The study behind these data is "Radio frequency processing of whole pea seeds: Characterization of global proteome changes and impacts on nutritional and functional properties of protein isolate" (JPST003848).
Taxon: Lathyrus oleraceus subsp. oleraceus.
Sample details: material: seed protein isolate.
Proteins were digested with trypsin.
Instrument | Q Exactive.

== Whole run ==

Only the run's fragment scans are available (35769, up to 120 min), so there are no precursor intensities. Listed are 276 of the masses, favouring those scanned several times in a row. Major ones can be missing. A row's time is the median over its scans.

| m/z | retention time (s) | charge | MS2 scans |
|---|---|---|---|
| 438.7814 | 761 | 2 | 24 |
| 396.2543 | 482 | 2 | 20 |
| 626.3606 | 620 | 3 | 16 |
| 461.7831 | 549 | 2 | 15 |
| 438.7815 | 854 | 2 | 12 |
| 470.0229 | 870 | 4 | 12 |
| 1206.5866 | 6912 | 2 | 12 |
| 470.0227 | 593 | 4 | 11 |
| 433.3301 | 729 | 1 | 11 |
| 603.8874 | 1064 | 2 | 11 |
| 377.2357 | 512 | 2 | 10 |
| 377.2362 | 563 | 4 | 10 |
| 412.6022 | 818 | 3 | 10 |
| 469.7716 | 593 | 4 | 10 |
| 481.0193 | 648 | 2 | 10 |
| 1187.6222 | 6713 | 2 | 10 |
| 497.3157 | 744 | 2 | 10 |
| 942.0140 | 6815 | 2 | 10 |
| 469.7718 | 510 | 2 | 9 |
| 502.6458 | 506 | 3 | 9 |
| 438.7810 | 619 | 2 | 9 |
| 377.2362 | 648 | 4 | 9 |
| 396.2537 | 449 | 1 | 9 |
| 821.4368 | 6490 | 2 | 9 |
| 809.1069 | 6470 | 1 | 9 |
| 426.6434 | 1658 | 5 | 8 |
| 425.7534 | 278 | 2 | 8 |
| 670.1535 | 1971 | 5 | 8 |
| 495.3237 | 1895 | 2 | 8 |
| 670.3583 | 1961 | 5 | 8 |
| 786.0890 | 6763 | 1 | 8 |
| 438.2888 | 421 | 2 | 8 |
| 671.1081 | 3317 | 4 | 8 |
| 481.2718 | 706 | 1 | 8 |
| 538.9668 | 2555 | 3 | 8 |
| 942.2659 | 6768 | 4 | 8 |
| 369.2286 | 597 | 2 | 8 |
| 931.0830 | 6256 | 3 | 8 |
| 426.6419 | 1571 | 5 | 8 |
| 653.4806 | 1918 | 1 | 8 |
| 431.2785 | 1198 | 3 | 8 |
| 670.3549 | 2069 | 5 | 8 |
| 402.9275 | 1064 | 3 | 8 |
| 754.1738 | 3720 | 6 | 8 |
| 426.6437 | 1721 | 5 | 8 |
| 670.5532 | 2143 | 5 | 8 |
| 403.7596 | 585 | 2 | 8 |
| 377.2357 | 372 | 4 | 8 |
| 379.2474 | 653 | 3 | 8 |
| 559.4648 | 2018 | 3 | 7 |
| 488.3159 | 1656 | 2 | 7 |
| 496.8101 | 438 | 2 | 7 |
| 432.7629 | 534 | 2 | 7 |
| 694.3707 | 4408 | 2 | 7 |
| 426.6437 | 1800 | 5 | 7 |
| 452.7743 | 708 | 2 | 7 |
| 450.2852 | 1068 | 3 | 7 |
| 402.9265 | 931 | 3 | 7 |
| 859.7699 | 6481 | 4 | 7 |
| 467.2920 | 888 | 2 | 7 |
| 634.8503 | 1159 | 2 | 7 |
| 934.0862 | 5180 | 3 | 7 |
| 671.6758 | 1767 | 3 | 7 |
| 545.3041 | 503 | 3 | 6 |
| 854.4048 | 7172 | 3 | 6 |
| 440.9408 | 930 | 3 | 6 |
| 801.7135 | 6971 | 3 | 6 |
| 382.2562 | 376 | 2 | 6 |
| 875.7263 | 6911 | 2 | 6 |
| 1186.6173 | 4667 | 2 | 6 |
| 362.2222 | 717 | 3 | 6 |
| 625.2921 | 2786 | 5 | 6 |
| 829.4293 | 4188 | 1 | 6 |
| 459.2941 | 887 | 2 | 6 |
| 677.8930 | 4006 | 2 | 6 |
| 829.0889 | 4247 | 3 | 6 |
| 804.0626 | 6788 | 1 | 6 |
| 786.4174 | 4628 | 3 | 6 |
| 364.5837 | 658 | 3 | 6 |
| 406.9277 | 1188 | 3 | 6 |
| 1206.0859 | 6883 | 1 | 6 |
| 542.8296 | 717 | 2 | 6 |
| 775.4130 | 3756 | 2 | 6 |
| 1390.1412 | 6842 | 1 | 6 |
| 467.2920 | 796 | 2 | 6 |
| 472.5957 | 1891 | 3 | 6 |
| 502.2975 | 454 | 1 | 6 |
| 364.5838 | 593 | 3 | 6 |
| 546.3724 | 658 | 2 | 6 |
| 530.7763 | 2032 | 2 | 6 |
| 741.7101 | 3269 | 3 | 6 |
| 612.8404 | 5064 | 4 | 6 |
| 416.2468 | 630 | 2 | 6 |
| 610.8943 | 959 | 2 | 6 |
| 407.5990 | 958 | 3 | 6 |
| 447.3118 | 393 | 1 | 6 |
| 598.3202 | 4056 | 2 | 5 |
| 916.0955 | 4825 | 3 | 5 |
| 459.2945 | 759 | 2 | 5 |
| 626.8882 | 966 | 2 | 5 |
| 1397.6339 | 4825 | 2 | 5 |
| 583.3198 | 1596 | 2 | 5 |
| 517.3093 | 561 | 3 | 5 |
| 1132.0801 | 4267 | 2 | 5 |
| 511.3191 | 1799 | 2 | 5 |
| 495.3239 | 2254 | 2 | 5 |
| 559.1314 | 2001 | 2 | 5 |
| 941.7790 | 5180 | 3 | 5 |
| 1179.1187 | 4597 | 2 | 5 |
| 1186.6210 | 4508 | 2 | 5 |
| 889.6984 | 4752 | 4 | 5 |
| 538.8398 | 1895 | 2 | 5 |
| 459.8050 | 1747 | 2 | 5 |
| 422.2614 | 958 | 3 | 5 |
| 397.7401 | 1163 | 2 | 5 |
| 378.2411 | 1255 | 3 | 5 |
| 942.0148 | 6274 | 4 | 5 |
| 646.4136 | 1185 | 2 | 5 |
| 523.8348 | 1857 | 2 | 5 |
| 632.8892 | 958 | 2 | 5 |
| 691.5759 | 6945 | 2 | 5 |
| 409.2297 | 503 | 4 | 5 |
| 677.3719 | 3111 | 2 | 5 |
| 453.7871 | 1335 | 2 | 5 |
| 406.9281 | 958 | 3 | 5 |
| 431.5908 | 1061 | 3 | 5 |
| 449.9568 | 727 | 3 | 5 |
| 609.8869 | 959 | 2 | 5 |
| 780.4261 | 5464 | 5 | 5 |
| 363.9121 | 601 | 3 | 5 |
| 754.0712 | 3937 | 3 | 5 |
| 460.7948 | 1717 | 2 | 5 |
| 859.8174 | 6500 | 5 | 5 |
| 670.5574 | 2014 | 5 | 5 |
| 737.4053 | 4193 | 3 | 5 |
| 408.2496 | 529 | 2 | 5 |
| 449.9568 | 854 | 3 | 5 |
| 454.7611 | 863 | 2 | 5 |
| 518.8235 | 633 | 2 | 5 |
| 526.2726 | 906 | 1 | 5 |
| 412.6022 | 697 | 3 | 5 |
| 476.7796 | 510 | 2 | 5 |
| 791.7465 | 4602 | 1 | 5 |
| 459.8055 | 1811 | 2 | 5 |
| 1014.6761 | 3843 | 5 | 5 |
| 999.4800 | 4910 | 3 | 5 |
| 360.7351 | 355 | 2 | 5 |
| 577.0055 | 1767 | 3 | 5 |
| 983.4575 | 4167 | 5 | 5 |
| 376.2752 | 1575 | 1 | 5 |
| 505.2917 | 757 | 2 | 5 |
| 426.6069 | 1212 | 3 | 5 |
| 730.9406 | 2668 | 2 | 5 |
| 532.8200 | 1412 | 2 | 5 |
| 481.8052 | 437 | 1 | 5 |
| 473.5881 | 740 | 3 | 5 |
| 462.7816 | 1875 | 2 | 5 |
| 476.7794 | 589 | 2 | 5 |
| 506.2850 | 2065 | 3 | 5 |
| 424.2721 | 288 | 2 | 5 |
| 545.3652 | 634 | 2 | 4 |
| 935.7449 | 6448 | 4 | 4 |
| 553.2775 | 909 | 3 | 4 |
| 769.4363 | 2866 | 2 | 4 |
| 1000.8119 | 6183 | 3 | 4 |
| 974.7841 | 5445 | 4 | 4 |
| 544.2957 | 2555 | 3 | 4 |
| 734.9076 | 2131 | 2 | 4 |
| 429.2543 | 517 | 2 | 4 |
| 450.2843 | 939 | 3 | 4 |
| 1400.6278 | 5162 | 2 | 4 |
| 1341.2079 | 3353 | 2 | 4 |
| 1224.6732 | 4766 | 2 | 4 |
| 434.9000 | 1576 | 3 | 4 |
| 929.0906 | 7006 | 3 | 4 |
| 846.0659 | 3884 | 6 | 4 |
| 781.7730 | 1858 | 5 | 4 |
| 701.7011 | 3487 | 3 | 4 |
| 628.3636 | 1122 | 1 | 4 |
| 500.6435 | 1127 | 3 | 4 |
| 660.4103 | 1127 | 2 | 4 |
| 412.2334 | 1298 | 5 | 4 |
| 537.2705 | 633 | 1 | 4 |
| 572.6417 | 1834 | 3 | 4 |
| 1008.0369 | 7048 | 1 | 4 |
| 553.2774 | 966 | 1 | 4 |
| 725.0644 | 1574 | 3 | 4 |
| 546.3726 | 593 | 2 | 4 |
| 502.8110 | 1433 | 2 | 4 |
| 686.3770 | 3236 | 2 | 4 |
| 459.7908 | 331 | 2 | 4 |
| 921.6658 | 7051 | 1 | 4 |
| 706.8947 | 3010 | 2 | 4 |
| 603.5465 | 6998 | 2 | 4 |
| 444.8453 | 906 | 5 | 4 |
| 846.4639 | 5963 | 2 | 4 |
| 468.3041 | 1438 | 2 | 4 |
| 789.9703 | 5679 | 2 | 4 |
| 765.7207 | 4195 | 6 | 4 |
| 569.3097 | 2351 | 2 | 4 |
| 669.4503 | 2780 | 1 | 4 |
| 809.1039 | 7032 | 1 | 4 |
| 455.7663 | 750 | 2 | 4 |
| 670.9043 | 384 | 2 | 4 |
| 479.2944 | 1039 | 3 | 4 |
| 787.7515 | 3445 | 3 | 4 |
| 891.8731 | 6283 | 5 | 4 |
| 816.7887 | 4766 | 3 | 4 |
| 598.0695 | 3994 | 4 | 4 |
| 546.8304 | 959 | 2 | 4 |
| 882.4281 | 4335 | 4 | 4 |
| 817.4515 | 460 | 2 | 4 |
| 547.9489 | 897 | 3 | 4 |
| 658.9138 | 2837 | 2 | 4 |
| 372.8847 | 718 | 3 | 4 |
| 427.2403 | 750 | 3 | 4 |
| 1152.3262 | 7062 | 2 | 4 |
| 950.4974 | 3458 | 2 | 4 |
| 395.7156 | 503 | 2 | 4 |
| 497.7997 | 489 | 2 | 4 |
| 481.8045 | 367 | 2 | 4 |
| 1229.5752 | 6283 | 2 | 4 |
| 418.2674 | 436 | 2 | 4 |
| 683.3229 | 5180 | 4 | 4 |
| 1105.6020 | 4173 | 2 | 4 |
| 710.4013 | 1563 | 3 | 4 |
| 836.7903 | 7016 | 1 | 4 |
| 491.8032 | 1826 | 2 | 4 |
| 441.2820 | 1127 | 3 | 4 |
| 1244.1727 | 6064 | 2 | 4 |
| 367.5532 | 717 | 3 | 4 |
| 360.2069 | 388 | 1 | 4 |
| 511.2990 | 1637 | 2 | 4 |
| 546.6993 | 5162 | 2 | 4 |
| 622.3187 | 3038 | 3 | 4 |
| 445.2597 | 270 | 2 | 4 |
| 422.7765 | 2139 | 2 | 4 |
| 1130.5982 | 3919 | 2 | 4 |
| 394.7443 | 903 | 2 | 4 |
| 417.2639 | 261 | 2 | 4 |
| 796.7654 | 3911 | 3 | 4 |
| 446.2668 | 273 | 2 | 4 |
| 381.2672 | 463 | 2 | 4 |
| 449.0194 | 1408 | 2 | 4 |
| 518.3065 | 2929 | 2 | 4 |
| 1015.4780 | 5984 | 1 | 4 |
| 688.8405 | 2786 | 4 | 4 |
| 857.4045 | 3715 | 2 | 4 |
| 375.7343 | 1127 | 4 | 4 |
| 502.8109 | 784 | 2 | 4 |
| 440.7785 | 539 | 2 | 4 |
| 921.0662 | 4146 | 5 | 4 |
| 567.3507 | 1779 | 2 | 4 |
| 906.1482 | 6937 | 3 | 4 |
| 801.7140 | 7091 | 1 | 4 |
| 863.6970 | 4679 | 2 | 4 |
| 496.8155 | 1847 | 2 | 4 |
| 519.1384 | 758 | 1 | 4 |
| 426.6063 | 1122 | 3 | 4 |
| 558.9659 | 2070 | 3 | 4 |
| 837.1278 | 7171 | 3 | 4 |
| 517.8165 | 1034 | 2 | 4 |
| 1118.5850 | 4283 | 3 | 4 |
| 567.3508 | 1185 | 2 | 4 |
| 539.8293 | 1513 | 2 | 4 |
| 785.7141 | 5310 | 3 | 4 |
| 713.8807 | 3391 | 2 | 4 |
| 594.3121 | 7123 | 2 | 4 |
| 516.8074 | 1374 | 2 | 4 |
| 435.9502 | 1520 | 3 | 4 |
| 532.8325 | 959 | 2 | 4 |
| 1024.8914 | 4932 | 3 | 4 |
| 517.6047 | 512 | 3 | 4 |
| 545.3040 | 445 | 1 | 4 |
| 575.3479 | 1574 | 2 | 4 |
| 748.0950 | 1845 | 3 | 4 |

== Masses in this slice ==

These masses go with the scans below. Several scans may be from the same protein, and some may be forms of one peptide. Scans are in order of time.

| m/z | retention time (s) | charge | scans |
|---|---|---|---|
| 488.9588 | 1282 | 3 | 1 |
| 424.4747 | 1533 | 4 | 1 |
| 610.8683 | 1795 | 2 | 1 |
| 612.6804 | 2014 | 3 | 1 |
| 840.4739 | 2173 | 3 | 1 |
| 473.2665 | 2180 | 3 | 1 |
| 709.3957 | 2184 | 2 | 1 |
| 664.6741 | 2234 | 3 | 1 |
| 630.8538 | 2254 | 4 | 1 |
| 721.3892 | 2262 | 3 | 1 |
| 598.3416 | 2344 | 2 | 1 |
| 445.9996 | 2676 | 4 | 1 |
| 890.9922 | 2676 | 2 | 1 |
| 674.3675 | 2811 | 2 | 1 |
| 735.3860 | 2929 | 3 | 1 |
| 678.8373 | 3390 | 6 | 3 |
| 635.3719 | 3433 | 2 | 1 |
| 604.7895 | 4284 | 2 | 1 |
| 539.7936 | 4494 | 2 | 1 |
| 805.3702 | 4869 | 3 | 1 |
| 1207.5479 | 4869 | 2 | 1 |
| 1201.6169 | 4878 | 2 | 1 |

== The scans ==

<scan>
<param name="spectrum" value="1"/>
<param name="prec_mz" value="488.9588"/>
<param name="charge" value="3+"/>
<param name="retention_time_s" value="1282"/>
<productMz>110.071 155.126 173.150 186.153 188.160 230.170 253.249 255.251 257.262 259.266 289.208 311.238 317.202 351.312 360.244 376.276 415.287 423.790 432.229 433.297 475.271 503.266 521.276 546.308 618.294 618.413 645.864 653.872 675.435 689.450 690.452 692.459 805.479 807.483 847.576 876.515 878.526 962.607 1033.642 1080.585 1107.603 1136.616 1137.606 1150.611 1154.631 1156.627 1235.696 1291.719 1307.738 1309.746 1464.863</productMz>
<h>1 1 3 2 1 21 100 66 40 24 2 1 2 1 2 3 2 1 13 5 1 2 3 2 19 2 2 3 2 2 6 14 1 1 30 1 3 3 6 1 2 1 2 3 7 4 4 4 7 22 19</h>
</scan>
Ions assigned: 376.276 is y1, 433.297 is y2, 847.576 is y4, 962.607 is y5, 1033.642 is y6, 317.202 is b1, 432.229 is b2, 503.266 is b3, 618.294 is b4, 415.287 is y2-H2O, 289.208 is a1, 475.271 is a3, 1464.863 is precursor, 230.170 is tag ion
Proposed peptide: (tmt)-SDAN(deam)GK(tmt)GK(tmt) (prob. 99%)
Source protein: Seed linoleate 9S-lipoxygenase-2 (LOX1.2, P14856)

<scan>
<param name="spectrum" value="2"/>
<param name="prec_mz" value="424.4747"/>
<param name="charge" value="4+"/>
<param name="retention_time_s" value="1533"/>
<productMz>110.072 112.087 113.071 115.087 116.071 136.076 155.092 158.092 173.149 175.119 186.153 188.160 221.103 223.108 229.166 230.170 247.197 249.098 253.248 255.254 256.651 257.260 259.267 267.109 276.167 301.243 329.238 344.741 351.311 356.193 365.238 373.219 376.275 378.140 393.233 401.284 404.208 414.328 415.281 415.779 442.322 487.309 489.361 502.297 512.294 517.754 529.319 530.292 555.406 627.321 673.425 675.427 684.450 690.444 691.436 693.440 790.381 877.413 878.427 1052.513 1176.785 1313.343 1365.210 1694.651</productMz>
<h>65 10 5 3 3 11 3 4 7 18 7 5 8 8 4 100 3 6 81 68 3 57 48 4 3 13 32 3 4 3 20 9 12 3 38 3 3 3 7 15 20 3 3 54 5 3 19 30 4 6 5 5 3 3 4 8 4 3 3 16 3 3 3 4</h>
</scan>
Ions assigned: 175.119 is y1, 276.167 is y2, 373.219 is y3, 529.319 is y4, 404.208 is y6 2+, 1052.513 is y9, 393.233 is b1, 530.292 is b2, 158.092 is y1-NH3, 356.193 is y3-NH3, 512.294 is y4-NH3, 256.651 is y4-NH3 2+, 627.321 is y5-NH3, 790.381 is y6-NH3, 877.413 is y7-NH3, 517.754 is y9-H2O 2+, 365.238 is a1, 502.297 is a2, 110.072 is imm. H, 112.087 is imm. R-NH3, 136.076 is imm. Y, 230.170 is tag ion
Proposed peptide: (tmt)-YHLGTSYDRPTR (prob. 99%)
Source protein: 2-oxoglutarate dehydrogenase, mitochondrial (KIW84_035600, A0A9D4Y1Z3)

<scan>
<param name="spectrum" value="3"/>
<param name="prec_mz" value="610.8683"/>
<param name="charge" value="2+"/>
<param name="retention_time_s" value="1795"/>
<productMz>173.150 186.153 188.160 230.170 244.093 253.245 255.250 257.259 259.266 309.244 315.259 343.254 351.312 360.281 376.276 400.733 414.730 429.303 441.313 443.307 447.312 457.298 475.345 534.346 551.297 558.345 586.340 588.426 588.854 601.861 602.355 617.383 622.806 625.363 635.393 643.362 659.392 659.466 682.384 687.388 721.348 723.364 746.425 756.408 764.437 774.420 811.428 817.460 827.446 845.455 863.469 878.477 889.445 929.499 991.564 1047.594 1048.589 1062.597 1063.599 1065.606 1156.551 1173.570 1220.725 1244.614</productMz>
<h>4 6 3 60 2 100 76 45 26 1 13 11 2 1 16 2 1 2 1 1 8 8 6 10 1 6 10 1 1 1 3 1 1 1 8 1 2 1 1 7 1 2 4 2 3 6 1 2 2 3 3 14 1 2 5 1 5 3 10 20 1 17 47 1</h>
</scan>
Ions assigned: 376.276 is y1, 447.312 is y2, 534.346 is y3, 635.393 is y4, 764.437 is y5, 878.477 is y6, 343.254 is b1, 457.298 is b2, 586.340 is b3, 687.388 is b4, 774.420 is b5, 845.455 is b6, 617.383 is y4-H2O, 746.425 is y5-H2O, 756.408 is b5-H2O, 827.446 is b6-H2O, 315.259 is a1, 429.303 is a2, 558.345 is a3, 659.392 is a4, 817.460 is a6, 601.861 is precursor-H2O 2+, 602.355 is precursor-NH3 2+, 1220.725 is precursor, 230.170 is tag ion
Proposed peptide: (tmt)-INETSAK(tmt) (prob. 99%)
Source protein: Seed linoleate 9S-lipoxygenase-2 (LOX1.2, P14856)
Likely interfering peptide: (tmt)-RQQGEETDAIVK(tmt) [z=3] - 475.345 is y2, 588.426 is y3, 659.466 is y4, 1173.570 is b8, 1244.614 is b9

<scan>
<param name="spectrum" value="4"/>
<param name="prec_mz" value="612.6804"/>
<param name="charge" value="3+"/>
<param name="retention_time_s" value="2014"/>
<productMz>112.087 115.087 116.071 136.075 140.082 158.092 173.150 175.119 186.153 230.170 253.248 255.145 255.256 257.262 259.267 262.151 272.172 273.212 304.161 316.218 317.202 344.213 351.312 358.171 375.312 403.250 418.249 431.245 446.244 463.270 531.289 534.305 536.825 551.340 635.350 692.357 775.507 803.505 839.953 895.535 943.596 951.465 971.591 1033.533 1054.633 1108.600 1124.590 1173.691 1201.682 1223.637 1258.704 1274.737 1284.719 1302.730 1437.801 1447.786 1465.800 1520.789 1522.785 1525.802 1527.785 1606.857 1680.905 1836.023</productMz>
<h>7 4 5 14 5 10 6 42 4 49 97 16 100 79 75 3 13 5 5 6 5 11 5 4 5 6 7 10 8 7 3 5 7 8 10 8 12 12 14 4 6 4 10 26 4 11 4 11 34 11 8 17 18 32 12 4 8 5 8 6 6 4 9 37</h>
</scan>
Ions assigned: 175.119 is y1, 272.172 is y2, 534.305 is y4, 635.350 is y5, 1033.533 is y9, 317.202 is b1, 446.244 is b2, 803.505 is b3, 971.591 is b5, 536.825 is b6 2+, 1201.682 is b7, 1302.730 is b8, 1465.800 is b9, 158.092 is y1-NH3, 255.145 is y2-NH3, 1054.633 is b6-H2O, 1284.719 is b8-H2O, 1447.786 is b9-H2O, 418.249 is a2, 775.507 is a3, 943.596 is a5, 1173.691 is a7, 1274.737 is a8, 1437.801 is a9, 1836.023 is precursor, 112.087 is imm. R-NH3, 136.075 is imm. Y, 230.170 is tag ion
Proposed peptide: (tmt)-SEK(tmt)PATETYVPR (prob. 99%)
Source protein: Seed linoleate 9S-lipoxygenase-2 (LOX1.2, P14856)

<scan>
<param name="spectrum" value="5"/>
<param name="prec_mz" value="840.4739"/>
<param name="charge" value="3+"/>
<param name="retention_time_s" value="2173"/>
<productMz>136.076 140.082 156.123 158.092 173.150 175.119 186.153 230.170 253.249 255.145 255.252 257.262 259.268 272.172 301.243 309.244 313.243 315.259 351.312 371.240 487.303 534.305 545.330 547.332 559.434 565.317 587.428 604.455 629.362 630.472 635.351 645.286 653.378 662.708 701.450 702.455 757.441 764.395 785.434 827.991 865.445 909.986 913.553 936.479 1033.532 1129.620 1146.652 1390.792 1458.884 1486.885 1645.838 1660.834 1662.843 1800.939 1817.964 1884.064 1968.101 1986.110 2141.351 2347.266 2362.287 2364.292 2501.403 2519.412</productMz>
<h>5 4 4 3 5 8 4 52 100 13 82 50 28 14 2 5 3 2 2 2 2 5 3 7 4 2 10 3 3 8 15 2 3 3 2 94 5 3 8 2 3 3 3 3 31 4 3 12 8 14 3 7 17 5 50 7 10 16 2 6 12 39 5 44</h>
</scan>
Compared with scan 4, this peptide measures about 683.38 Da heavier. Shared peaks include scan 4's y1, y2, y4, y5 and y9. Shifted by that mass: that scan's b2 to 1129.620 (b6 here), b3 to 1486.885 (b7 here), b8 to 1986.110 (b12 here).
Ions assigned: 175.119 is y1, 272.172 is y2, 371.240 is y3, 534.305 is y4, 635.351 is y5, 764.395 is y6, 865.445 is y7, 936.479 is y8, 1033.532 is y9, 1390.792 is y10, 1817.964 is y14, 587.428 is b1, 702.455 is b2, 913.553 is b4, 1129.620 is b6, 565.317 is b6 2+, 1486.885 is b7, 827.991 is b9 2+, 1986.110 is b12, 158.092 is y1-NH3, 255.145 is y2-NH3, 1800.939 is y14-NH3, 1968.101 is b12-H2O, 559.434 is a1, 1458.884 is a7, 2519.412 is precursor, 785.434 is PNSEK(tmt) internal, 136.076 is imm. Y, 230.170 is tag ion
Proposed peptide: (tmt)-K(tmt)DPNSEK(tmt)PATETYVPR (prob. 99%)
Source protein: Seed linoleate 9S-lipoxygenase-2 (LOX1.2, P14856)

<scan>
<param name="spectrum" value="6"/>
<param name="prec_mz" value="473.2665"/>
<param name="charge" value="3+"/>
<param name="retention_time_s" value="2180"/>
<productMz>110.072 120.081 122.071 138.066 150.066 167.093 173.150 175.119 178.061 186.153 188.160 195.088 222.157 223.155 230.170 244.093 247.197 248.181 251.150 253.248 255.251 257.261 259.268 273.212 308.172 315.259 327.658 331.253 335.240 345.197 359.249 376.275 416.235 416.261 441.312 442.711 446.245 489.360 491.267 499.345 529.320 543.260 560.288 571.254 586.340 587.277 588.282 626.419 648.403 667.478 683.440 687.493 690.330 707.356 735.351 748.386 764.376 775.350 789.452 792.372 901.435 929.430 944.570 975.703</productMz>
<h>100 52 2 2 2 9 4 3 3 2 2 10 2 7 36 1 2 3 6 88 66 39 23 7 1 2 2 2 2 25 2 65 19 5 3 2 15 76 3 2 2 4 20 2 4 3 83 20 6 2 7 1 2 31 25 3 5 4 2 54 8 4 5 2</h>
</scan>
Ions assigned: 376.275 is y1, 489.360 is y2, 626.419 is y3, 683.440 is y4, 345.197 is b1, 588.282 is b3, 735.351 is b4, 792.372 is b5, 929.430 is b6, 359.249 is y1-NH3, 571.254 is b3-NH3, 775.350 is b5-NH3, 446.245 is a2, 560.288 is a3, 707.356 is a4, 764.376 is a5, 901.435 is a6, 167.093 is GH-CO internal, 195.088 is GH internal, 223.155 is HL-CO internal, 244.093 is EN internal, 251.150 is HL internal, 308.172 is GHL internal, 110.072 is imm. H, 120.081 is imm. F, 230.170 is tag ion
Proposed peptide: (tmt)-DENFGHLK(tmt) (prob. 99%)
Source protein: Seed linoleate 9S-lipoxygenase-2 (LOX1.2, P14856)

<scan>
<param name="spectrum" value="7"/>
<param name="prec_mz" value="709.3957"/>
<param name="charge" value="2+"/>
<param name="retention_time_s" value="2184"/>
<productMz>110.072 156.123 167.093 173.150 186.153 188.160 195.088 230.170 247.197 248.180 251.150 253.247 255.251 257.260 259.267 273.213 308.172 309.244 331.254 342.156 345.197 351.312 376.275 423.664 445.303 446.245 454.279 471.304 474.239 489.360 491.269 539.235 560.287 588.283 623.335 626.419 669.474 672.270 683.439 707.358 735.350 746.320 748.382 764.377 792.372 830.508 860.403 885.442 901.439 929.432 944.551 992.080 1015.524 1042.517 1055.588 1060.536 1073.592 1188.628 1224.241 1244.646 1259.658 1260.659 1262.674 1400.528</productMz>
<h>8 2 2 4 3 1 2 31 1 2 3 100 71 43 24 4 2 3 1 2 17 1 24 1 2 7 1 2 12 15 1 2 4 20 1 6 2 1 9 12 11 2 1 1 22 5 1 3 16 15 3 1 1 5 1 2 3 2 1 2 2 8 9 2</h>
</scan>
The same neutral mass as scan 6, in a different charge state and at about the same time. The peaks in common include scan 6's b3, b4, b5, b6, y1, y2, y3 and y4.
Ions assigned: 376.275 is y1, 489.360 is y2, 626.419 is y3, 683.439 is y4, 830.508 is y5, 944.551 is y6, 1073.592 is y7, 345.197 is b1, 474.239 is b2, 588.283 is b3, 735.350 is b4, 792.372 is b5, 929.432 is b6, 1042.517 is b7, 1055.588 is y7-H2O, 446.245 is a2, 560.287 is a3, 707.358 is a4, 764.377 is a5, 901.439 is a6, 308.172 is GHL internal, 342.156 is FGH internal, 110.072 is imm. H, 230.170 is tag ion
Proposed peptide: (tmt)-DENFGHLK(tmt) (prob. 99%)
Source protein: Seed linoleate 9S-lipoxygenase-2 (LOX1.2, P14856)

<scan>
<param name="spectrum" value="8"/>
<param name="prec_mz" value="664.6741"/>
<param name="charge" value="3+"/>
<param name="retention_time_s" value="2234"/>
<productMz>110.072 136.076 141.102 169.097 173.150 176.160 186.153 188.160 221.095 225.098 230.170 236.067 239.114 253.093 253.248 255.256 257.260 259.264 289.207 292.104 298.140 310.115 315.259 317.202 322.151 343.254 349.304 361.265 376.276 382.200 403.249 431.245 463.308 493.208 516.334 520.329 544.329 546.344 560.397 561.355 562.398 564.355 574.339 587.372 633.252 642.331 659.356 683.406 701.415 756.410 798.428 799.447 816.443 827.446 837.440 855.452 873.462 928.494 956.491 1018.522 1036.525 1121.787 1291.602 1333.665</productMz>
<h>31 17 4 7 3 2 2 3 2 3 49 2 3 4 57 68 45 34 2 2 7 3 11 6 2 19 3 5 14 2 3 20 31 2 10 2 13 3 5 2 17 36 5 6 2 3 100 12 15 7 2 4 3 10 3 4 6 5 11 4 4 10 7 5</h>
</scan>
Ions assigned: 376.276 is y1, 463.308 is y2, 564.355 is y3, 701.415 is y4, 816.443 is y5, 873.462 is y6, 1036.525 is y7, 1333.665 is y10, 317.202 is b1, 431.245 is b2, 544.329 is b3, 659.356 is b4, 756.410 is b5, 827.446 is b6, 956.491 is b7, 1291.602 is b10, 546.344 is y3-H2O, 683.406 is y4-H2O, 798.428 is y5-H2O, 855.452 is y6-H2O, 1018.522 is y7-H2O, 642.331 is b4-NH3, 289.207 is a1, 403.249 is a2, 516.334 is a3, 799.447 is a6, 928.494 is a7, 141.102 is PA-CO internal, 169.097 is PA internal, 225.098 is DH-CO internal, 239.114 is HT internal, 253.093 is DH internal, 298.140 is PAE internal, 310.115 is GDH internal, 633.252 is PAEYGD internal, 110.072 is imm. H, 136.076 is imm. Y, 230.170 is tag ion
Proposed peptide: (tmt)-SNLDPAEYGDHTSK(tmt) (prob. 99%)
Source protein: Seed linoleate 9S-lipoxygenase-2 (LOX1.2, P14856)

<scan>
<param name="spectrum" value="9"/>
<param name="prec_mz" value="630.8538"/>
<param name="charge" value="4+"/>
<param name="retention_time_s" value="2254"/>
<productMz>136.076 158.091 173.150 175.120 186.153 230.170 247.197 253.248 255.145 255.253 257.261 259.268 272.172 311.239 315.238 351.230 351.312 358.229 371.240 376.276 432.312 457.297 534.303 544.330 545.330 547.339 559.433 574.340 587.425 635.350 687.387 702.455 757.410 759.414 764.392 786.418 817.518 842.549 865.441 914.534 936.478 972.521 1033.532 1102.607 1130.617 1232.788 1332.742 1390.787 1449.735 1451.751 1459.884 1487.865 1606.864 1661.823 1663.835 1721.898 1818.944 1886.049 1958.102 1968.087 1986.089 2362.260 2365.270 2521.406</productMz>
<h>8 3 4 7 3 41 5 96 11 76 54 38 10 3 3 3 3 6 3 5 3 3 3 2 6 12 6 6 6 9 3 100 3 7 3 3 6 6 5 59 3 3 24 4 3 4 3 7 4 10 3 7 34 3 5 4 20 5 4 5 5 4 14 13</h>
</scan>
Against scan 5, the neutral mass is about 0.99 Da heavier. Recurring here: scan 5's y3, y4, y5, y6, y7, y8, y9 and y10. Shifted by that mass: scan 5's b4 to 914.534, b6 to 1130.617, b7 to 1487.865, y14 to 1818.944.
Ions assigned: 175.120 is y1, 272.172 is y2, 371.240 is y3, 534.303 is y4, 635.350 is y5, 764.392 is y6, 865.441 is y7, 936.478 is y8, 1033.532 is y9, 1390.787 is y10, 1606.864 is y12, 1721.898 is y13, 1818.944 is y14, 587.425 is b1, 702.455 is b2, 914.534 is b4, 1130.617 is b6, 1487.865 is b7, 1886.049 is b11, 158.091 is y1-NH3, 255.145 is y2-NH3, 687.387 is y10-NH3 2+, 559.433 is a1, 574.340 is SEK(tmt) internal, 786.418 is PN(deam)SEK(tmt) internal, 136.076 is imm. Y, 230.170 is tag ion
Proposed peptide: (tmt)-K(tmt)DPN(deam)SEK(tmt)PATETYVPR (prob. 99%)
Source protein: Seed linoleate 9S-lipoxygenase-2 (LOX1.2, P14856)

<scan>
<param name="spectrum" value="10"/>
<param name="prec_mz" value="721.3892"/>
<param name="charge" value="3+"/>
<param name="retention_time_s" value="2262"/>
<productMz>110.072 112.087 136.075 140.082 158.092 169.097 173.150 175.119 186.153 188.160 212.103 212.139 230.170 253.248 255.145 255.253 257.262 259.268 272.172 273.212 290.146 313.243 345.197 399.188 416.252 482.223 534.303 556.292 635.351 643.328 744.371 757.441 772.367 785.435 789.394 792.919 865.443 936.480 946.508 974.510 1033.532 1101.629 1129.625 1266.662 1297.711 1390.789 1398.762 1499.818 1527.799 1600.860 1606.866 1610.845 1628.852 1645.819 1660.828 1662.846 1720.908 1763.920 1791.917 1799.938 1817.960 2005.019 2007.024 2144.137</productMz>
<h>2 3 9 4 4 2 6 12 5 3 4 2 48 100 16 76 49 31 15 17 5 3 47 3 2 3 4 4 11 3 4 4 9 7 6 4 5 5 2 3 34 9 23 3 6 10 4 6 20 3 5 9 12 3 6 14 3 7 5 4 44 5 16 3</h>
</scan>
Compared with scan 4, the neutral mass is about 326.13 Da heavier. The peaks in common include scan 4's y1, y2, y4, y5 and y9. Shifted by that mass: scan 4's b1 to 643.328 (b4 here), b2 to 772.367 (b5 here), b3 to 1129.625 (b6 here), b5 to 1297.711 (b8 here), b7 to 1527.799 (b10 here).
Ions assigned: 175.119 is y1, 272.172 is y2, 534.303 is y4, 635.351 is y5, 865.443 is y7, 936.480 is y8, 1033.532 is y9, 1390.789 is y10, 1606.866 is y12, 1720.908 is y13, 1817.960 is y14, 345.197 is b1, 556.292 is b3, 643.328 is b4, 772.367 is b5, 1129.625 is b6, 1297.711 is b8, 1398.762 is b9, 1527.799 is b10, 1628.852 is b11, 1791.917 is b12, 158.092 is y1-NH3, 255.145 is y2-NH3, 1799.938 is y14-H2O, 1610.845 is b11-H2O, 744.371 is a5, 1101.629 is a6, 1499.818 is a10, 1600.860 is a11, 1763.920 is a12, 169.097 is PA internal, 212.103 is PN internal, 399.188 is PATE internal, 785.435 is PNSEK(tmt) internal, 112.087 is imm. R-NH3, 136.075 is imm. Y, 230.170 is tag ion
Proposed peptide: (tmt)-DPNSEK(tmt)PATETYVPR (prob. 99%)
Source protein: Seed linoleate 9S-lipoxygenase-2 (LOX1.2, P14856)

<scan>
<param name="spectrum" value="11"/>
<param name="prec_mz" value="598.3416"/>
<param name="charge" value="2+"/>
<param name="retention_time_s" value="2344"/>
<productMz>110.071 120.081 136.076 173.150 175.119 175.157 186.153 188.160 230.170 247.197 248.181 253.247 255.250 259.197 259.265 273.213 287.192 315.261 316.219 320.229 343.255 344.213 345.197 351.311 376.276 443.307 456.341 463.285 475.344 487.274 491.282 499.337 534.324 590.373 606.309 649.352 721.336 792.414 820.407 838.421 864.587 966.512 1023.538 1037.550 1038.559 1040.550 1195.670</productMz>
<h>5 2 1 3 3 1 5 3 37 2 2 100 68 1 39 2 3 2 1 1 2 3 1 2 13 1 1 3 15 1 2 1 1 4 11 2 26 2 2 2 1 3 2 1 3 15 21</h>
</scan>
Ions assigned: 376.276 is y1, 475.344 is y2, 590.373 is y3, 287.192 is b1, 344.213 is b2, 491.282 is b3, 606.309 is b4, 721.336 is b5, 820.407 is b6, 259.197 is a1, 316.219 is a2, 463.285 is a3, 792.414 is a6, 1195.670 is precursor, 120.081 is imm. F, 230.170 is tag ion
Proposed peptide: (tmt)-GGFDDVK(tmt) (prob. 99%)
Source protein: 2-oxoglutarate dehydrogenase, mitochondrial (KIW84_035600, A0A9D4Y1Z3)

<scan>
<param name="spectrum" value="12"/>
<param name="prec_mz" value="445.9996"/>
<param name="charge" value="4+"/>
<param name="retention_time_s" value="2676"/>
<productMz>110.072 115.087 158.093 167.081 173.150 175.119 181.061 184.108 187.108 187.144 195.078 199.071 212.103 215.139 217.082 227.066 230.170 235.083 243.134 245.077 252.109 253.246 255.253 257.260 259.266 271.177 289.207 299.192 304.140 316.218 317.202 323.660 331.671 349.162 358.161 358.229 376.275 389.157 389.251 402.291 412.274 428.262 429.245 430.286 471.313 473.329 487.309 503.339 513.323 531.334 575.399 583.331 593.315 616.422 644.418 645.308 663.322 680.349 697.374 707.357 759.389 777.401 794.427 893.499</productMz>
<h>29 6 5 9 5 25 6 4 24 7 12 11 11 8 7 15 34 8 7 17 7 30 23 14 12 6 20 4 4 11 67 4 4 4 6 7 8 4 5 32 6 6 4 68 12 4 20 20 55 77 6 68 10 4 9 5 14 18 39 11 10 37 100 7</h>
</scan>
Ions assigned: 175.119 is y1, 389.251 is y3, 583.331 is y5, 697.374 is y6, 794.427 is y7, 893.499 is y8, 317.202 is b1, 430.286 is b2, 531.334 is b3, 644.418 is b4, 158.093 is y1-NH3, 271.177 is y2-NH3, 428.262 is y4-H2O, 429.245 is y4-NH3, 680.349 is y6-NH3, 777.401 is y7-NH3, 412.274 is b2-H2O, 513.323 is b3-H2O, 289.207 is a1, 402.291 is a2, 503.339 is a3, 616.422 is a4, 184.108 is PN-CO internal, 187.144 is LT-CO internal, 212.103 is PN internal, 215.139 is LT internal, 217.082 is ED-CO internal, 227.066 is ED-H2O internal, 243.134 is LE internal, 245.077 is ED internal, 252.109 is NH internal, 349.162 is PNH internal, 358.161 is LED internal, 110.072 is imm. H, 230.170 is tag ion
Proposed peptide: (tmt)-SLTLEDVPNHGTIR (prob. 99%)
Source protein: Seed linoleate 9S-lipoxygenase-2 (LOX1.2, P14856)

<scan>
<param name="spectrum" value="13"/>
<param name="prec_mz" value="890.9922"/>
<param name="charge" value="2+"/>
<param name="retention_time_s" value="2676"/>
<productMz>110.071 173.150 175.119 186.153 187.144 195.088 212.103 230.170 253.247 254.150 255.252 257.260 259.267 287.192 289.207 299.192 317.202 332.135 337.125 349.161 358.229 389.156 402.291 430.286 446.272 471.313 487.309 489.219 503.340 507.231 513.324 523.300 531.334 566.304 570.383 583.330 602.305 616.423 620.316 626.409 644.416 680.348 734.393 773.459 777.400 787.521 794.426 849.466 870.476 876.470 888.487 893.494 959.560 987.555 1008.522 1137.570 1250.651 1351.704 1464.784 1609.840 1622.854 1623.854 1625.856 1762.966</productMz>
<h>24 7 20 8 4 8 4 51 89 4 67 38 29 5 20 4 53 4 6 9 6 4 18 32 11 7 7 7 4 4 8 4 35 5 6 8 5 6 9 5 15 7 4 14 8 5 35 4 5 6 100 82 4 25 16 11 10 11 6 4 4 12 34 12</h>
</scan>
The same neutral mass as scan 12, at another charge and at about the same time. The peaks in common include that scan's b1, b2, b3, b4, y1, y5, y7 and y8.
Ions assigned: 175.119 is y1, 446.272 is y4, 583.330 is y5, 794.426 is y7, 893.494 is y8, 1008.522 is y9, 1137.570 is y10, 1250.651 is y11, 1351.704 is y12, 1464.784 is y13, 317.202 is b1, 430.286 is b2, 531.334 is b3, 644.416 is b4, 773.459 is b5, 888.487 is b6, 987.555 is b7, 566.304 is y5-NH3, 680.348 is y6-NH3, 777.400 is y7-NH3, 876.470 is y8-NH3, 513.324 is b3-H2O, 626.409 is b4-H2O, 870.476 is b6-H2O, 289.207 is a1, 402.291 is a2, 503.340 is a3, 616.423 is a4, 959.560 is a7, 195.088 is HG internal, 212.103 is PN internal, 349.161 is PNH internal, 507.231 is PNHGT internal, 620.316 is PNHGTI internal, 110.071 is imm. H, 230.170 is tag ion
Proposed peptide: (tmt)-SLTLEDVPNHGTIR (prob. 99%)
Source protein: Seed linoleate 9S-lipoxygenase-2 (LOX1.2, P14856)

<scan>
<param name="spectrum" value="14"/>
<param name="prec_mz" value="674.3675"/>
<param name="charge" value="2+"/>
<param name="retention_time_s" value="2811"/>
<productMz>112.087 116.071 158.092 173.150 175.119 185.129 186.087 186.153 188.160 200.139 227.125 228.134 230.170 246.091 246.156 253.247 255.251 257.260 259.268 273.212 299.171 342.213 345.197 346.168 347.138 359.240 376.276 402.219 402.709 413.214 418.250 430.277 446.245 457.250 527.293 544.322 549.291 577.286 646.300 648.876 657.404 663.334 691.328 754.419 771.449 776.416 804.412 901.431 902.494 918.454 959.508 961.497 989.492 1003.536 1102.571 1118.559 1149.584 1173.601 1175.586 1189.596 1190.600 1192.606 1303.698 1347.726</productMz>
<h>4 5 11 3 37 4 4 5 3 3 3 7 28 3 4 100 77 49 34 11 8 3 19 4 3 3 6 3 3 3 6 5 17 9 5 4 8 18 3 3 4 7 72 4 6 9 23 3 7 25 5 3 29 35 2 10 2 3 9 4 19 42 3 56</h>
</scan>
Ions assigned: 175.119 is y1, 246.156 is y2, 359.240 is y3, 430.277 is y4, 544.322 is y5, 657.404 is y6, 771.449 is y7, 902.494 is y8, 1003.536 is y9, 345.197 is b1, 446.245 is b2, 577.286 is b3, 691.328 is b4, 804.412 is b5, 918.454 is b6, 989.492 is b7, 1102.571 is b8, 158.092 is y1-NH3, 342.213 is y3-NH3, 527.293 is y5-NH3, 754.419 is y7-NH3, 901.431 is b6-NH3, 418.250 is a2, 549.291 is a3, 663.334 is a4, 776.416 is a5, 961.497 is a7, 1347.726 is precursor, 299.171 is INA internal, 347.138 is TMN internal, 413.214 is NINA internal, 112.087 is imm. R-NH3, 230.170 is tag ion
Proposed peptide: (tmt)-DTMNINALAR (prob. 99%)
Source protein: a variant or close relative of Seed linoleate 9S-lipoxygenase-2 (LOX1.2, P14856)

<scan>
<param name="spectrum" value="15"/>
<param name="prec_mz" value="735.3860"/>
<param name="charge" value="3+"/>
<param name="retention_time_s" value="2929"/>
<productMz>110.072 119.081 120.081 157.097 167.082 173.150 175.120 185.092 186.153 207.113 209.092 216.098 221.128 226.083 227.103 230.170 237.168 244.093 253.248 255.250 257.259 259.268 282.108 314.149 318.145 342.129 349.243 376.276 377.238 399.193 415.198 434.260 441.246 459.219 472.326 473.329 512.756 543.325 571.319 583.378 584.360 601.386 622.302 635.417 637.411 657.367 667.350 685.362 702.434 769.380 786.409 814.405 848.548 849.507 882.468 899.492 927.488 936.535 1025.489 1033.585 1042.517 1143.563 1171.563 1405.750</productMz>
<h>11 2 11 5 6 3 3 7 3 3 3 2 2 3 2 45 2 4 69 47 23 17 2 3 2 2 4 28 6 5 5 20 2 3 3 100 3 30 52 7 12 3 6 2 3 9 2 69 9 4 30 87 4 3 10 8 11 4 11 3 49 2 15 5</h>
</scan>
Ions assigned: 376.276 is y1, 473.329 is y2, 237.168 is y2 2+, 601.386 is y3, 702.434 is y4, 849.507 is y5, 936.535 is y6, 1033.585 is y7, 377.238 is b1, 434.260 is b2, 571.319 is b3, 685.362 is b4, 814.405 is b5, 927.488 is b6, 1042.517 is b7, 1171.563 is b8, 583.378 is y3-H2O, 584.360 is y3-NH3, 667.350 is b4-H2O, 399.193 is b5-NH3 2+, 1025.489 is b7-NH3, 512.756 is b7-H2O 2+, 349.243 is a1, 543.325 is a3, 657.367 is a4, 786.409 is a5, 899.492 is a6, 1143.563 is a8, 157.097 is PS-CO internal, 167.082 is PS-H2O internal, 185.092 is PS internal, 209.092 is EP-H2O internal, 216.098 is NE-CO internal, 226.083 is NE-H2O internal, 227.103 is EP internal, 244.093 is NE internal, 342.129 is DEP internal, 110.072 is imm. H, 120.081 is imm. F, 230.170 is tag ion
Proposed peptide: (tmt)-FGHNEIDEPSFTQPK(tmt) (prob. 99%)
Source protein: 2-oxoglutarate dehydrogenase, mitochondrial (KIW84_035600, A0A9D4Y1Z3)

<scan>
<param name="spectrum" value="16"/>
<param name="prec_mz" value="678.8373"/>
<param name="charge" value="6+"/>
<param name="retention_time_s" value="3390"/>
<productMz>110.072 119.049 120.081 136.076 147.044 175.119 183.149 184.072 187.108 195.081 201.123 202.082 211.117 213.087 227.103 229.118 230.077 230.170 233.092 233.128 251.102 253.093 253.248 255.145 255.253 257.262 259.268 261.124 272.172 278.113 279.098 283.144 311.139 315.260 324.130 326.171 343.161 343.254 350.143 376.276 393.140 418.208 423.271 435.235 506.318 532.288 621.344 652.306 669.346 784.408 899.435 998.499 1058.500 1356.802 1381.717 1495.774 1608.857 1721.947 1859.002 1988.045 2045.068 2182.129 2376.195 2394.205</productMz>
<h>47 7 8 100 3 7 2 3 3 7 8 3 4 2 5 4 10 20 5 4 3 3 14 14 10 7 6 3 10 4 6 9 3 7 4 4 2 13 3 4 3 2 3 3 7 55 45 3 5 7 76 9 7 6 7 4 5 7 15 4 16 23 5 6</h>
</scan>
Ions assigned: 175.119 is y1, 272.172 is y2, 435.235 is y3, 532.288 is y4, 669.346 is y5, 1058.500 is y10, 1381.717 is y13, 1608.857 is y15, 1721.947 is y16, 1859.002 is y17, 1988.045 is y18, 2045.068 is y19, 2182.129 is y20, 2394.205 is y22, 343.254 is b1, 506.318 is b2, 621.344 is b3, 784.408 is b4, 899.435 is b5, 998.499 is b6, 255.145 is y2-NH3, 418.208 is y3-NH3, 2376.195 is y22-H2O, 315.260 is a1, 184.072 is GGS-H2O internal, 201.123 is DL-CO internal, 202.082 is GGS internal, 213.087 is PD internal, 229.118 is DL internal, 230.077 is ND internal, 233.128 is PY-CO internal, 251.102 is YD-CO internal, 253.093 is DH internal, 261.124 is PY internal, 278.113 is YN internal, 279.098 is YD internal, 324.130 is HGE internal, 343.161 is NDL internal, 350.143 is PDH internal, 393.140 is YND internal, 110.072 is imm. H, 136.076 is imm. Y, 230.170 is tag ion
Proposed peptide: (tmt)-IYDYDVYNDLGNPDHGEHLARPILGGSSTHPYPR (prob. 99%)
Source protein: Seed linoleate 9S-lipoxygenase-2 (LOX1.2, P14856)

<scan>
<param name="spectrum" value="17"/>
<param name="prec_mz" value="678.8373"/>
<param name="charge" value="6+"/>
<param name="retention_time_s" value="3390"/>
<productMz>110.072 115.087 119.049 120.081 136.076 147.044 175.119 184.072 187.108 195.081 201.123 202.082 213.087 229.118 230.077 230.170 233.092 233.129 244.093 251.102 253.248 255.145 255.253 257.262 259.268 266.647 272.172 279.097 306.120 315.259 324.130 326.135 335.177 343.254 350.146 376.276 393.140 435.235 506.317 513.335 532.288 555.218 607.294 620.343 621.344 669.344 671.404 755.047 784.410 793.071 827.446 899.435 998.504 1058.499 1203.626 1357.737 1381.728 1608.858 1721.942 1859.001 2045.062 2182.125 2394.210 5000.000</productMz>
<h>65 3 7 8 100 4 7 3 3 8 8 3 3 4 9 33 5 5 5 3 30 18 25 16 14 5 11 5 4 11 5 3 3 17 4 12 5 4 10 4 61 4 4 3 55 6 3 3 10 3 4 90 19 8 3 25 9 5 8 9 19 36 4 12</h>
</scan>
Same precursor as scan 16 and at about the same time. The peaks in common include scan 16's y10, y13, y15, y16, y17, y19, y20 and y22.
Ions assigned: 175.119 is y1, 272.172 is y2, 435.235 is y3, 532.288 is y4, 266.647 is y4 2+, 669.344 is y5, 335.177 is y5 2+, 1058.499 is y10, 1381.728 is y13, 1608.858 is y15, 1721.942 is y16, 1859.001 is y17, 620.343 is y17 3+, 2045.062 is y19, 2182.125 is y20, 2394.210 is y22, 343.254 is b1, 506.317 is b2, 621.344 is b3, 784.410 is b4, 899.435 is b5, 998.504 is b6, 255.145 is y2-NH3, 315.259 is a1, 184.072 is GGS-H2O internal, 201.123 is DL-CO internal, 202.082 is GGS internal, 213.087 is PD internal, 229.118 is DL internal, 230.077 is ND internal, 251.102 is YD-CO internal, 279.097 is YD internal, 306.120 is HGE-H2O internal, 324.130 is HGE internal, 350.146 is PDH internal, 393.140 is YND internal, 110.072 is imm. H, 136.076 is imm. Y, 230.170 is tag ion
Proposed peptide: (tmt)-IYDYDVYNDLGNPDHGEHLARPILGGSSTHPYPR (prob. 99%)
Source protein: Seed linoleate 9S-lipoxygenase-2 (LOX1.2, P14856)

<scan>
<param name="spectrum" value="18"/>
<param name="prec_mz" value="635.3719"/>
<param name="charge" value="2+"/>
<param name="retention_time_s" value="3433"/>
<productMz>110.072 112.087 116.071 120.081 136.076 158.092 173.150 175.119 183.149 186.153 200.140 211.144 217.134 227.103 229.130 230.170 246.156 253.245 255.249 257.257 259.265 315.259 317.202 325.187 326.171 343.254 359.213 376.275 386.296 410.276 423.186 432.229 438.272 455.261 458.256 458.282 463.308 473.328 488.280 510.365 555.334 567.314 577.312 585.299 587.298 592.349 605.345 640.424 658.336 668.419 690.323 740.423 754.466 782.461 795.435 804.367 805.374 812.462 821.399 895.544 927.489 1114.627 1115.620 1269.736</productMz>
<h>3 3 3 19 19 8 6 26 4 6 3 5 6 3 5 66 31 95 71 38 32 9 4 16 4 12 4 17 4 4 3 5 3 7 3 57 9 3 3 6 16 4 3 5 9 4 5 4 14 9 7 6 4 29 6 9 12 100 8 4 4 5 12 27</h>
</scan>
Ions assigned: 175.119 is y1, 246.156 is y2, 488.280 is y4, 812.462 is y7, 927.489 is y8, 343.254 is b1, 458.282 is b2, 555.334 is b3, 668.419 is b4, 782.461 is b5, 895.544 is b6, 158.092 is y1-NH3, 229.130 is y2-NH3, 585.299 is y5-NH3, 795.435 is y7-NH3, 315.259 is a1, 640.424 is a4, 754.466 is a5, 1269.736 is precursor, 325.187 is PLN internal, 326.171 is DPL internal, 438.272 is PLNL internal, 567.314 is PLNLE internal, 112.087 is imm. R-NH3, 230.170 is tag ion
Proposed peptide: (tmt)-LDPLNLEAR (prob. 99%)
Source protein: 2-oxoglutarate dehydrogenase, mitochondrial (KIW84_035600, A0A9D4Y1Z3)

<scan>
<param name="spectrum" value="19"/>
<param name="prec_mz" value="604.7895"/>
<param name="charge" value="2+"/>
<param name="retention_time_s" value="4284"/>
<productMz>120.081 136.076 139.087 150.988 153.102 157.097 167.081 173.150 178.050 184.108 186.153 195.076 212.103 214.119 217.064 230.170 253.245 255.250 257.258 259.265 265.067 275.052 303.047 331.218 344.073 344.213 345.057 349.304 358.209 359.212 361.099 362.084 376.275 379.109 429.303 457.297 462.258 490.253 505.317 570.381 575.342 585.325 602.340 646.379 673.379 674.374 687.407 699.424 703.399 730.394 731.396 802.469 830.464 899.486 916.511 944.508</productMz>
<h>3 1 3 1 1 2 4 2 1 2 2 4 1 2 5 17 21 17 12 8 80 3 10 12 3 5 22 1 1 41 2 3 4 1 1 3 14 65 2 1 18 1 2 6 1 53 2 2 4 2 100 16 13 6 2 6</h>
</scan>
Ions assigned: 265.067 is y2, 379.109 is y3, 359.212 is b1, 490.253 is b2, 674.374 is b4, 731.396 is b5, 830.464 is b6, 944.508 is b7, 361.099 is y3-H2O, 362.084 is y3-NH3, 585.325 is b3-H2O, 331.218 is a1, 462.258 is a2, 575.342 is a3, 646.379 is a4, 703.399 is a5, 802.469 is a6, 916.511 is a7, 157.097 is GV internal, 184.108 is NP-CO internal, 212.103 is NP internal, 214.119 is VN internal, 230.170 is tag ion
Proposed peptide: [+229.1629]-EMLAGVNPC[+45.9877] (prob. 65%)
Source protein: Seed linoleate 9S-lipoxygenase-2 (LOX1.2, P14856), if the peptide is right

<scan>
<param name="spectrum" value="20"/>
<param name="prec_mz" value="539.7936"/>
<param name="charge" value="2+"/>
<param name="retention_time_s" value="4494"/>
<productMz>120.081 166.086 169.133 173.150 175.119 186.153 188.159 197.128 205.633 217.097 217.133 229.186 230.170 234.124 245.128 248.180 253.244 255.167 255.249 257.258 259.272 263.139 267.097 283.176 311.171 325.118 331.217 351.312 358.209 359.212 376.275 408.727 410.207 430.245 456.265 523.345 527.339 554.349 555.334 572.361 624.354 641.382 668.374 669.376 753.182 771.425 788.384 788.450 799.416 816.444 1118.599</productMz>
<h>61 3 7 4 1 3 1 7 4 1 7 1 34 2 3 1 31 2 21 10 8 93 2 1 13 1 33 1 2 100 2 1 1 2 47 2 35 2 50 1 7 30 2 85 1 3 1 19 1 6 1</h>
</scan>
Ions assigned: 166.086 is y1, 263.139 is y2, 410.207 is y3, 359.212 is b1, 456.265 is b2, 555.334 is b3, 669.376 is b4, 816.444 is b5, 245.128 is y2-H2O, 799.416 is b5-NH3, 331.217 is a1, 527.339 is a3, 641.382 is a4, 788.450 is a5, 169.133 is PV-CO internal, 197.128 is PV internal, 311.171 is PVN internal, 120.081 is imm. F, 230.170 is tag ion
Proposed peptide: (tmt)-EPVNFPF (prob. 99%)
Source protein: 2-oxoglutarate dehydrogenase, mitochondrial (KIW84_035600, A0A9D4Y1Z3)

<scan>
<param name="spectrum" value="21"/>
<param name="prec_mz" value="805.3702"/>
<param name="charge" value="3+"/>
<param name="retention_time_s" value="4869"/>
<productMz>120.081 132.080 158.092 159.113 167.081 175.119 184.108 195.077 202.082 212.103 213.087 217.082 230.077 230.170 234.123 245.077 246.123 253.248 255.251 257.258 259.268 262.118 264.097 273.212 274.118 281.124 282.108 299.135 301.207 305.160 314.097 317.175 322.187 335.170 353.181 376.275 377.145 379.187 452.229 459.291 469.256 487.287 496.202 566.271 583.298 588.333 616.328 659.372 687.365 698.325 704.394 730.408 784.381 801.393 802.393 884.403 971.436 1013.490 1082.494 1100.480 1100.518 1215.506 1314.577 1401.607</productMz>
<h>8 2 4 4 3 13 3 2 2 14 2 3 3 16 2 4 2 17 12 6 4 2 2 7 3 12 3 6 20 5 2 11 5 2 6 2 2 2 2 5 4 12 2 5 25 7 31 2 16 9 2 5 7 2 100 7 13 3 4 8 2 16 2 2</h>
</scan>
Ions assigned: 175.119 is y1, 322.187 is y2, 469.256 is y3, 583.298 is y4, 698.325 is y5, 884.403 is y6, 971.436 is y7, 1100.480 is y8, 1215.506 is y9, 1314.577 is y10, 1401.607 is y11, 301.207 is b1, 487.287 is b2, 616.328 is b3, 687.365 is b4, 802.393 is b5, 1013.490 is b7, 1100.518 is b8, 158.092 is y1-NH3, 305.160 is y2-NH3, 452.229 is y3-NH3, 566.271 is y4-NH3, 784.381 is b5-H2O, 273.212 is a1, 459.291 is a2, 588.333 is a3, 659.372 is a4, 184.108 is PN-CO internal, 202.082 is NS internal, 212.103 is PN internal, 213.087 is DP internal, 217.082 is ES internal, 230.077 is DN internal, 234.123 is NF-CO internal, 245.077 is DE internal, 246.123 is SW-CO internal, 262.118 is NF internal, 274.118 is SW internal, 281.124 is PNS-H2O internal, 299.135 is PNS internal, 377.145 is DNF internal, 120.081 is imm. F, 230.170 is tag ion
Proposed peptide: (tmt)-AWEADPNSVDESWDNFFR (prob. 99%)
Source protein: 2-oxoglutarate dehydrogenase, mitochondrial (KIW84_035600, A0A9D4Y1Z3)

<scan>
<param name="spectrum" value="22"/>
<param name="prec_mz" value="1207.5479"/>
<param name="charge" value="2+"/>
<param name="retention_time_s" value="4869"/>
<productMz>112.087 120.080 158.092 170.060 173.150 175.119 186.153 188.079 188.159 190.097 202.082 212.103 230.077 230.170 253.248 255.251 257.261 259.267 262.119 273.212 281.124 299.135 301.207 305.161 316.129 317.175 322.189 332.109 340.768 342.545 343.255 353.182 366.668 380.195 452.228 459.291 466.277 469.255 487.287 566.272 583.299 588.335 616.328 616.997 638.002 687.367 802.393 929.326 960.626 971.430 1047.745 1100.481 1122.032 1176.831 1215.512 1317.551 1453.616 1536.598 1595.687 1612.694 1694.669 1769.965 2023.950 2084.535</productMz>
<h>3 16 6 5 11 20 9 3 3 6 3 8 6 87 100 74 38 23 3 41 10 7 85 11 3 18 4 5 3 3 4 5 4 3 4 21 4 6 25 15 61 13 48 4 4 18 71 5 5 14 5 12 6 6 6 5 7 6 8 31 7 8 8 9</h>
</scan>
Same neutral mass as scan 21, at another charge and at about the same time. Shared peaks include that scan's b5, y1, y2, y3, y4, y7, y8 and y9.
Ions assigned: 175.119 is y1, 322.189 is y2, 469.255 is y3, 583.299 is y4, 971.430 is y7, 1100.481 is y8, 1215.512 is y9, 1612.694 is y13, 301.207 is b1, 487.287 is b2, 616.328 is b3, 687.367 is b4, 802.393 is b5, 158.092 is y1-NH3, 305.161 is y2-NH3, 452.228 is y3-NH3, 566.272 is y4-NH3, 1595.687 is y13-NH3, 273.212 is a1, 459.291 is a2, 588.335 is a3, 202.082 is NS internal, 212.103 is PN internal, 230.077 is DN internal, 262.119 is NF internal, 281.124 is PNS-H2O internal, 299.135 is PNS internal, 316.129 is WE internal, 332.109 is DES internal, 112.087 is imm. R-NH3, 120.080 is imm. F, 230.170 is tag ion
Proposed peptide: (tmt)-AWEADPNSVDESWDNFFR (prob. 99%)
Source protein: 2-oxoglutarate dehydrogenase, mitochondrial (KIW84_035600, A0A9D4Y1Z3)

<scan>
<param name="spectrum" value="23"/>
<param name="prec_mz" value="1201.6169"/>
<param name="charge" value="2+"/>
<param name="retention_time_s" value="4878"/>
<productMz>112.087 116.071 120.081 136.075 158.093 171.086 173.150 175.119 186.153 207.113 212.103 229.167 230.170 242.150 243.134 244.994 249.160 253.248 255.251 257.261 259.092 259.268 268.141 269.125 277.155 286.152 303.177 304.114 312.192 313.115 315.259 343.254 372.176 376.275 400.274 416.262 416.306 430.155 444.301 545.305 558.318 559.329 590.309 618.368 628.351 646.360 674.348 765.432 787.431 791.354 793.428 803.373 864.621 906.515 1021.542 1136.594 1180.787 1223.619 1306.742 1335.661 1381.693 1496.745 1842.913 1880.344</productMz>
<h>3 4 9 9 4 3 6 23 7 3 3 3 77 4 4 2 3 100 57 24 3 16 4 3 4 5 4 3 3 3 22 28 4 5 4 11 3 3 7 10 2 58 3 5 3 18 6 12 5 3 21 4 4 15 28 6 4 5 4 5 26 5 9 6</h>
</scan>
Ions assigned: 175.119 is y1, 303.177 is y2, 416.262 is y3, 545.305 is y4, 674.348 is y5, 787.431 is y6, 1136.594 is y9, 1223.619 is y10, 1381.693 is y12, 343.254 is b1, 444.301 is b2, 559.329 is b3, 646.360 is b4, 793.428 is b5, 906.515 is b6, 1021.542 is b7, 158.093 is y1-NH3, 286.152 is y2-NH3, 628.351 is b4-H2O, 1335.661 is b11-H2O, 315.259 is a1, 416.306 is a2, 618.368 is a4, 765.432 is a5, 242.150 is LQ internal, 243.134 is LE internal, 249.160 is YL-CO internal, 259.092 is EE internal, 277.155 is YL internal, 304.114 is TDS internal, 372.176 is LEE internal, 112.087 is imm. R-NH3, 120.081 is imm. F, 136.075 is imm. Y, 230.170 is tag ion
Proposed peptide: (tmt)-LTDSFLDGTSSVYLEELQR (prob. 99%)
Source protein: 2-oxoglutarate dehydrogenase, mitochondrial (KIW84_035600, A0A9D4Y1Z3)

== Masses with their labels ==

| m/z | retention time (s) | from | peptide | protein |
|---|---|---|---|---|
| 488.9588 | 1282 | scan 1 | (tmt)-SDAN(deam)GK(tmt)GK(tmt) | LOX1.2 |
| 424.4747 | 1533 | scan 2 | (tmt)-YHLGTSYDRPTR | 2-oxoglutarate dehydrogenase, mitochondrial (A0A9D4Y1Z3) |
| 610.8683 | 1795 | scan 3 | (tmt)-INETSAK(tmt) | LOX1.2 |
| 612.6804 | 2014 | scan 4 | (tmt)-SEK(tmt)PATETYVPR | LOX1.2 |
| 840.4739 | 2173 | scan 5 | (tmt)-K(tmt)DPNSEK(tmt)PATETYVPR | LOX1.2 |
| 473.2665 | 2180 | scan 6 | (tmt)-DENFGHLK(tmt) | LOX1.2 |
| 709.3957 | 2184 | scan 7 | (tmt)-DENFGHLK(tmt) | LOX1.2 |
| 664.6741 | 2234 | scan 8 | (tmt)-SNLDPAEYGDHTSK(tmt) | LOX1.2 |
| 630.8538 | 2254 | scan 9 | (tmt)-K(tmt)DPN(deam)SEK(tmt)PATETYVPR | LOX1.2 |
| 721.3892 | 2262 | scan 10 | (tmt)-DPNSEK(tmt)PATETYVPR | LOX1.2 |
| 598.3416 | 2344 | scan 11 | (tmt)-GGFDDVK(tmt) | 2-oxoglutarate dehydrogenase, mitochondrial (A0A9D4Y1Z3) |
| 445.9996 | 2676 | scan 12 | (tmt)-SLTLEDVPNHGTIR | LOX1.2 |
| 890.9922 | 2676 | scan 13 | (tmt)-SLTLEDVPNHGTIR | LOX1.2 |
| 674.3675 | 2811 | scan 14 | (tmt)-DTMNINALAR | a variant or close relative of LOX1.2 |
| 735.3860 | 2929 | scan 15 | (tmt)-FGHNEIDEPSFTQPK(tmt) | 2-oxoglutarate dehydrogenase, mitochondrial (A0A9D4Y1Z3) |
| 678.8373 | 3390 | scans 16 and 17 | (tmt)-IYDYDVYNDLGNPDHGEHLARPILGGSSTHPYPR | LOX1.2 |
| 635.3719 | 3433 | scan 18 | (tmt)-LDPLNLEAR | 2-oxoglutarate dehydrogenase, mitochondrial (A0A9D4Y1Z3) |
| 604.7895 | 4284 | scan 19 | [+229.1629]-EMLAGVNPC[+45.9877] (uncertain) | LOX1.2, if the peptide is right |
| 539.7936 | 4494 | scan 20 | (tmt)-EPVNFPF | 2-oxoglutarate dehydrogenase, mitochondrial (A0A9D4Y1Z3) |
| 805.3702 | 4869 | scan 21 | (tmt)-AWEADPNSVDESWDNFFR | 2-oxoglutarate dehydrogenase, mitochondrial (A0A9D4Y1Z3) |
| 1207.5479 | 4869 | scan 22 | (tmt)-AWEADPNSVDESWDNFFR | 2-oxoglutarate dehydrogenase, mitochondrial (A0A9D4Y1Z3) |
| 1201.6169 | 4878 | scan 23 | (tmt)-LTDSFLDGTSSVYLEELQR | 2-oxoglutarate dehydrogenase, mitochondrial (A0A9D4Y1Z3) |

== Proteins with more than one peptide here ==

- Scans 1, 3, 4, 5, 6, 7, 8, 9, 10, 12, 13, 14, 16 and 17: 10 peptides of Seed linoleate 9S-lipoxygenase-2 (LOX1.2, P14856) or of its close relatives. Scan 19 may belong here too.
- Scans 2, 11, 15, 18, 20, 21, 22 and 23: 7 peptides of 2-oxoglutarate dehydrogenase, mitochondrial (KIW84_035600, A0A9D4Y1Z3). These scans cover residues 64-100, 140-148, 341-352, 502-516, 978-984 and 1017-1023 of its 1023 residues.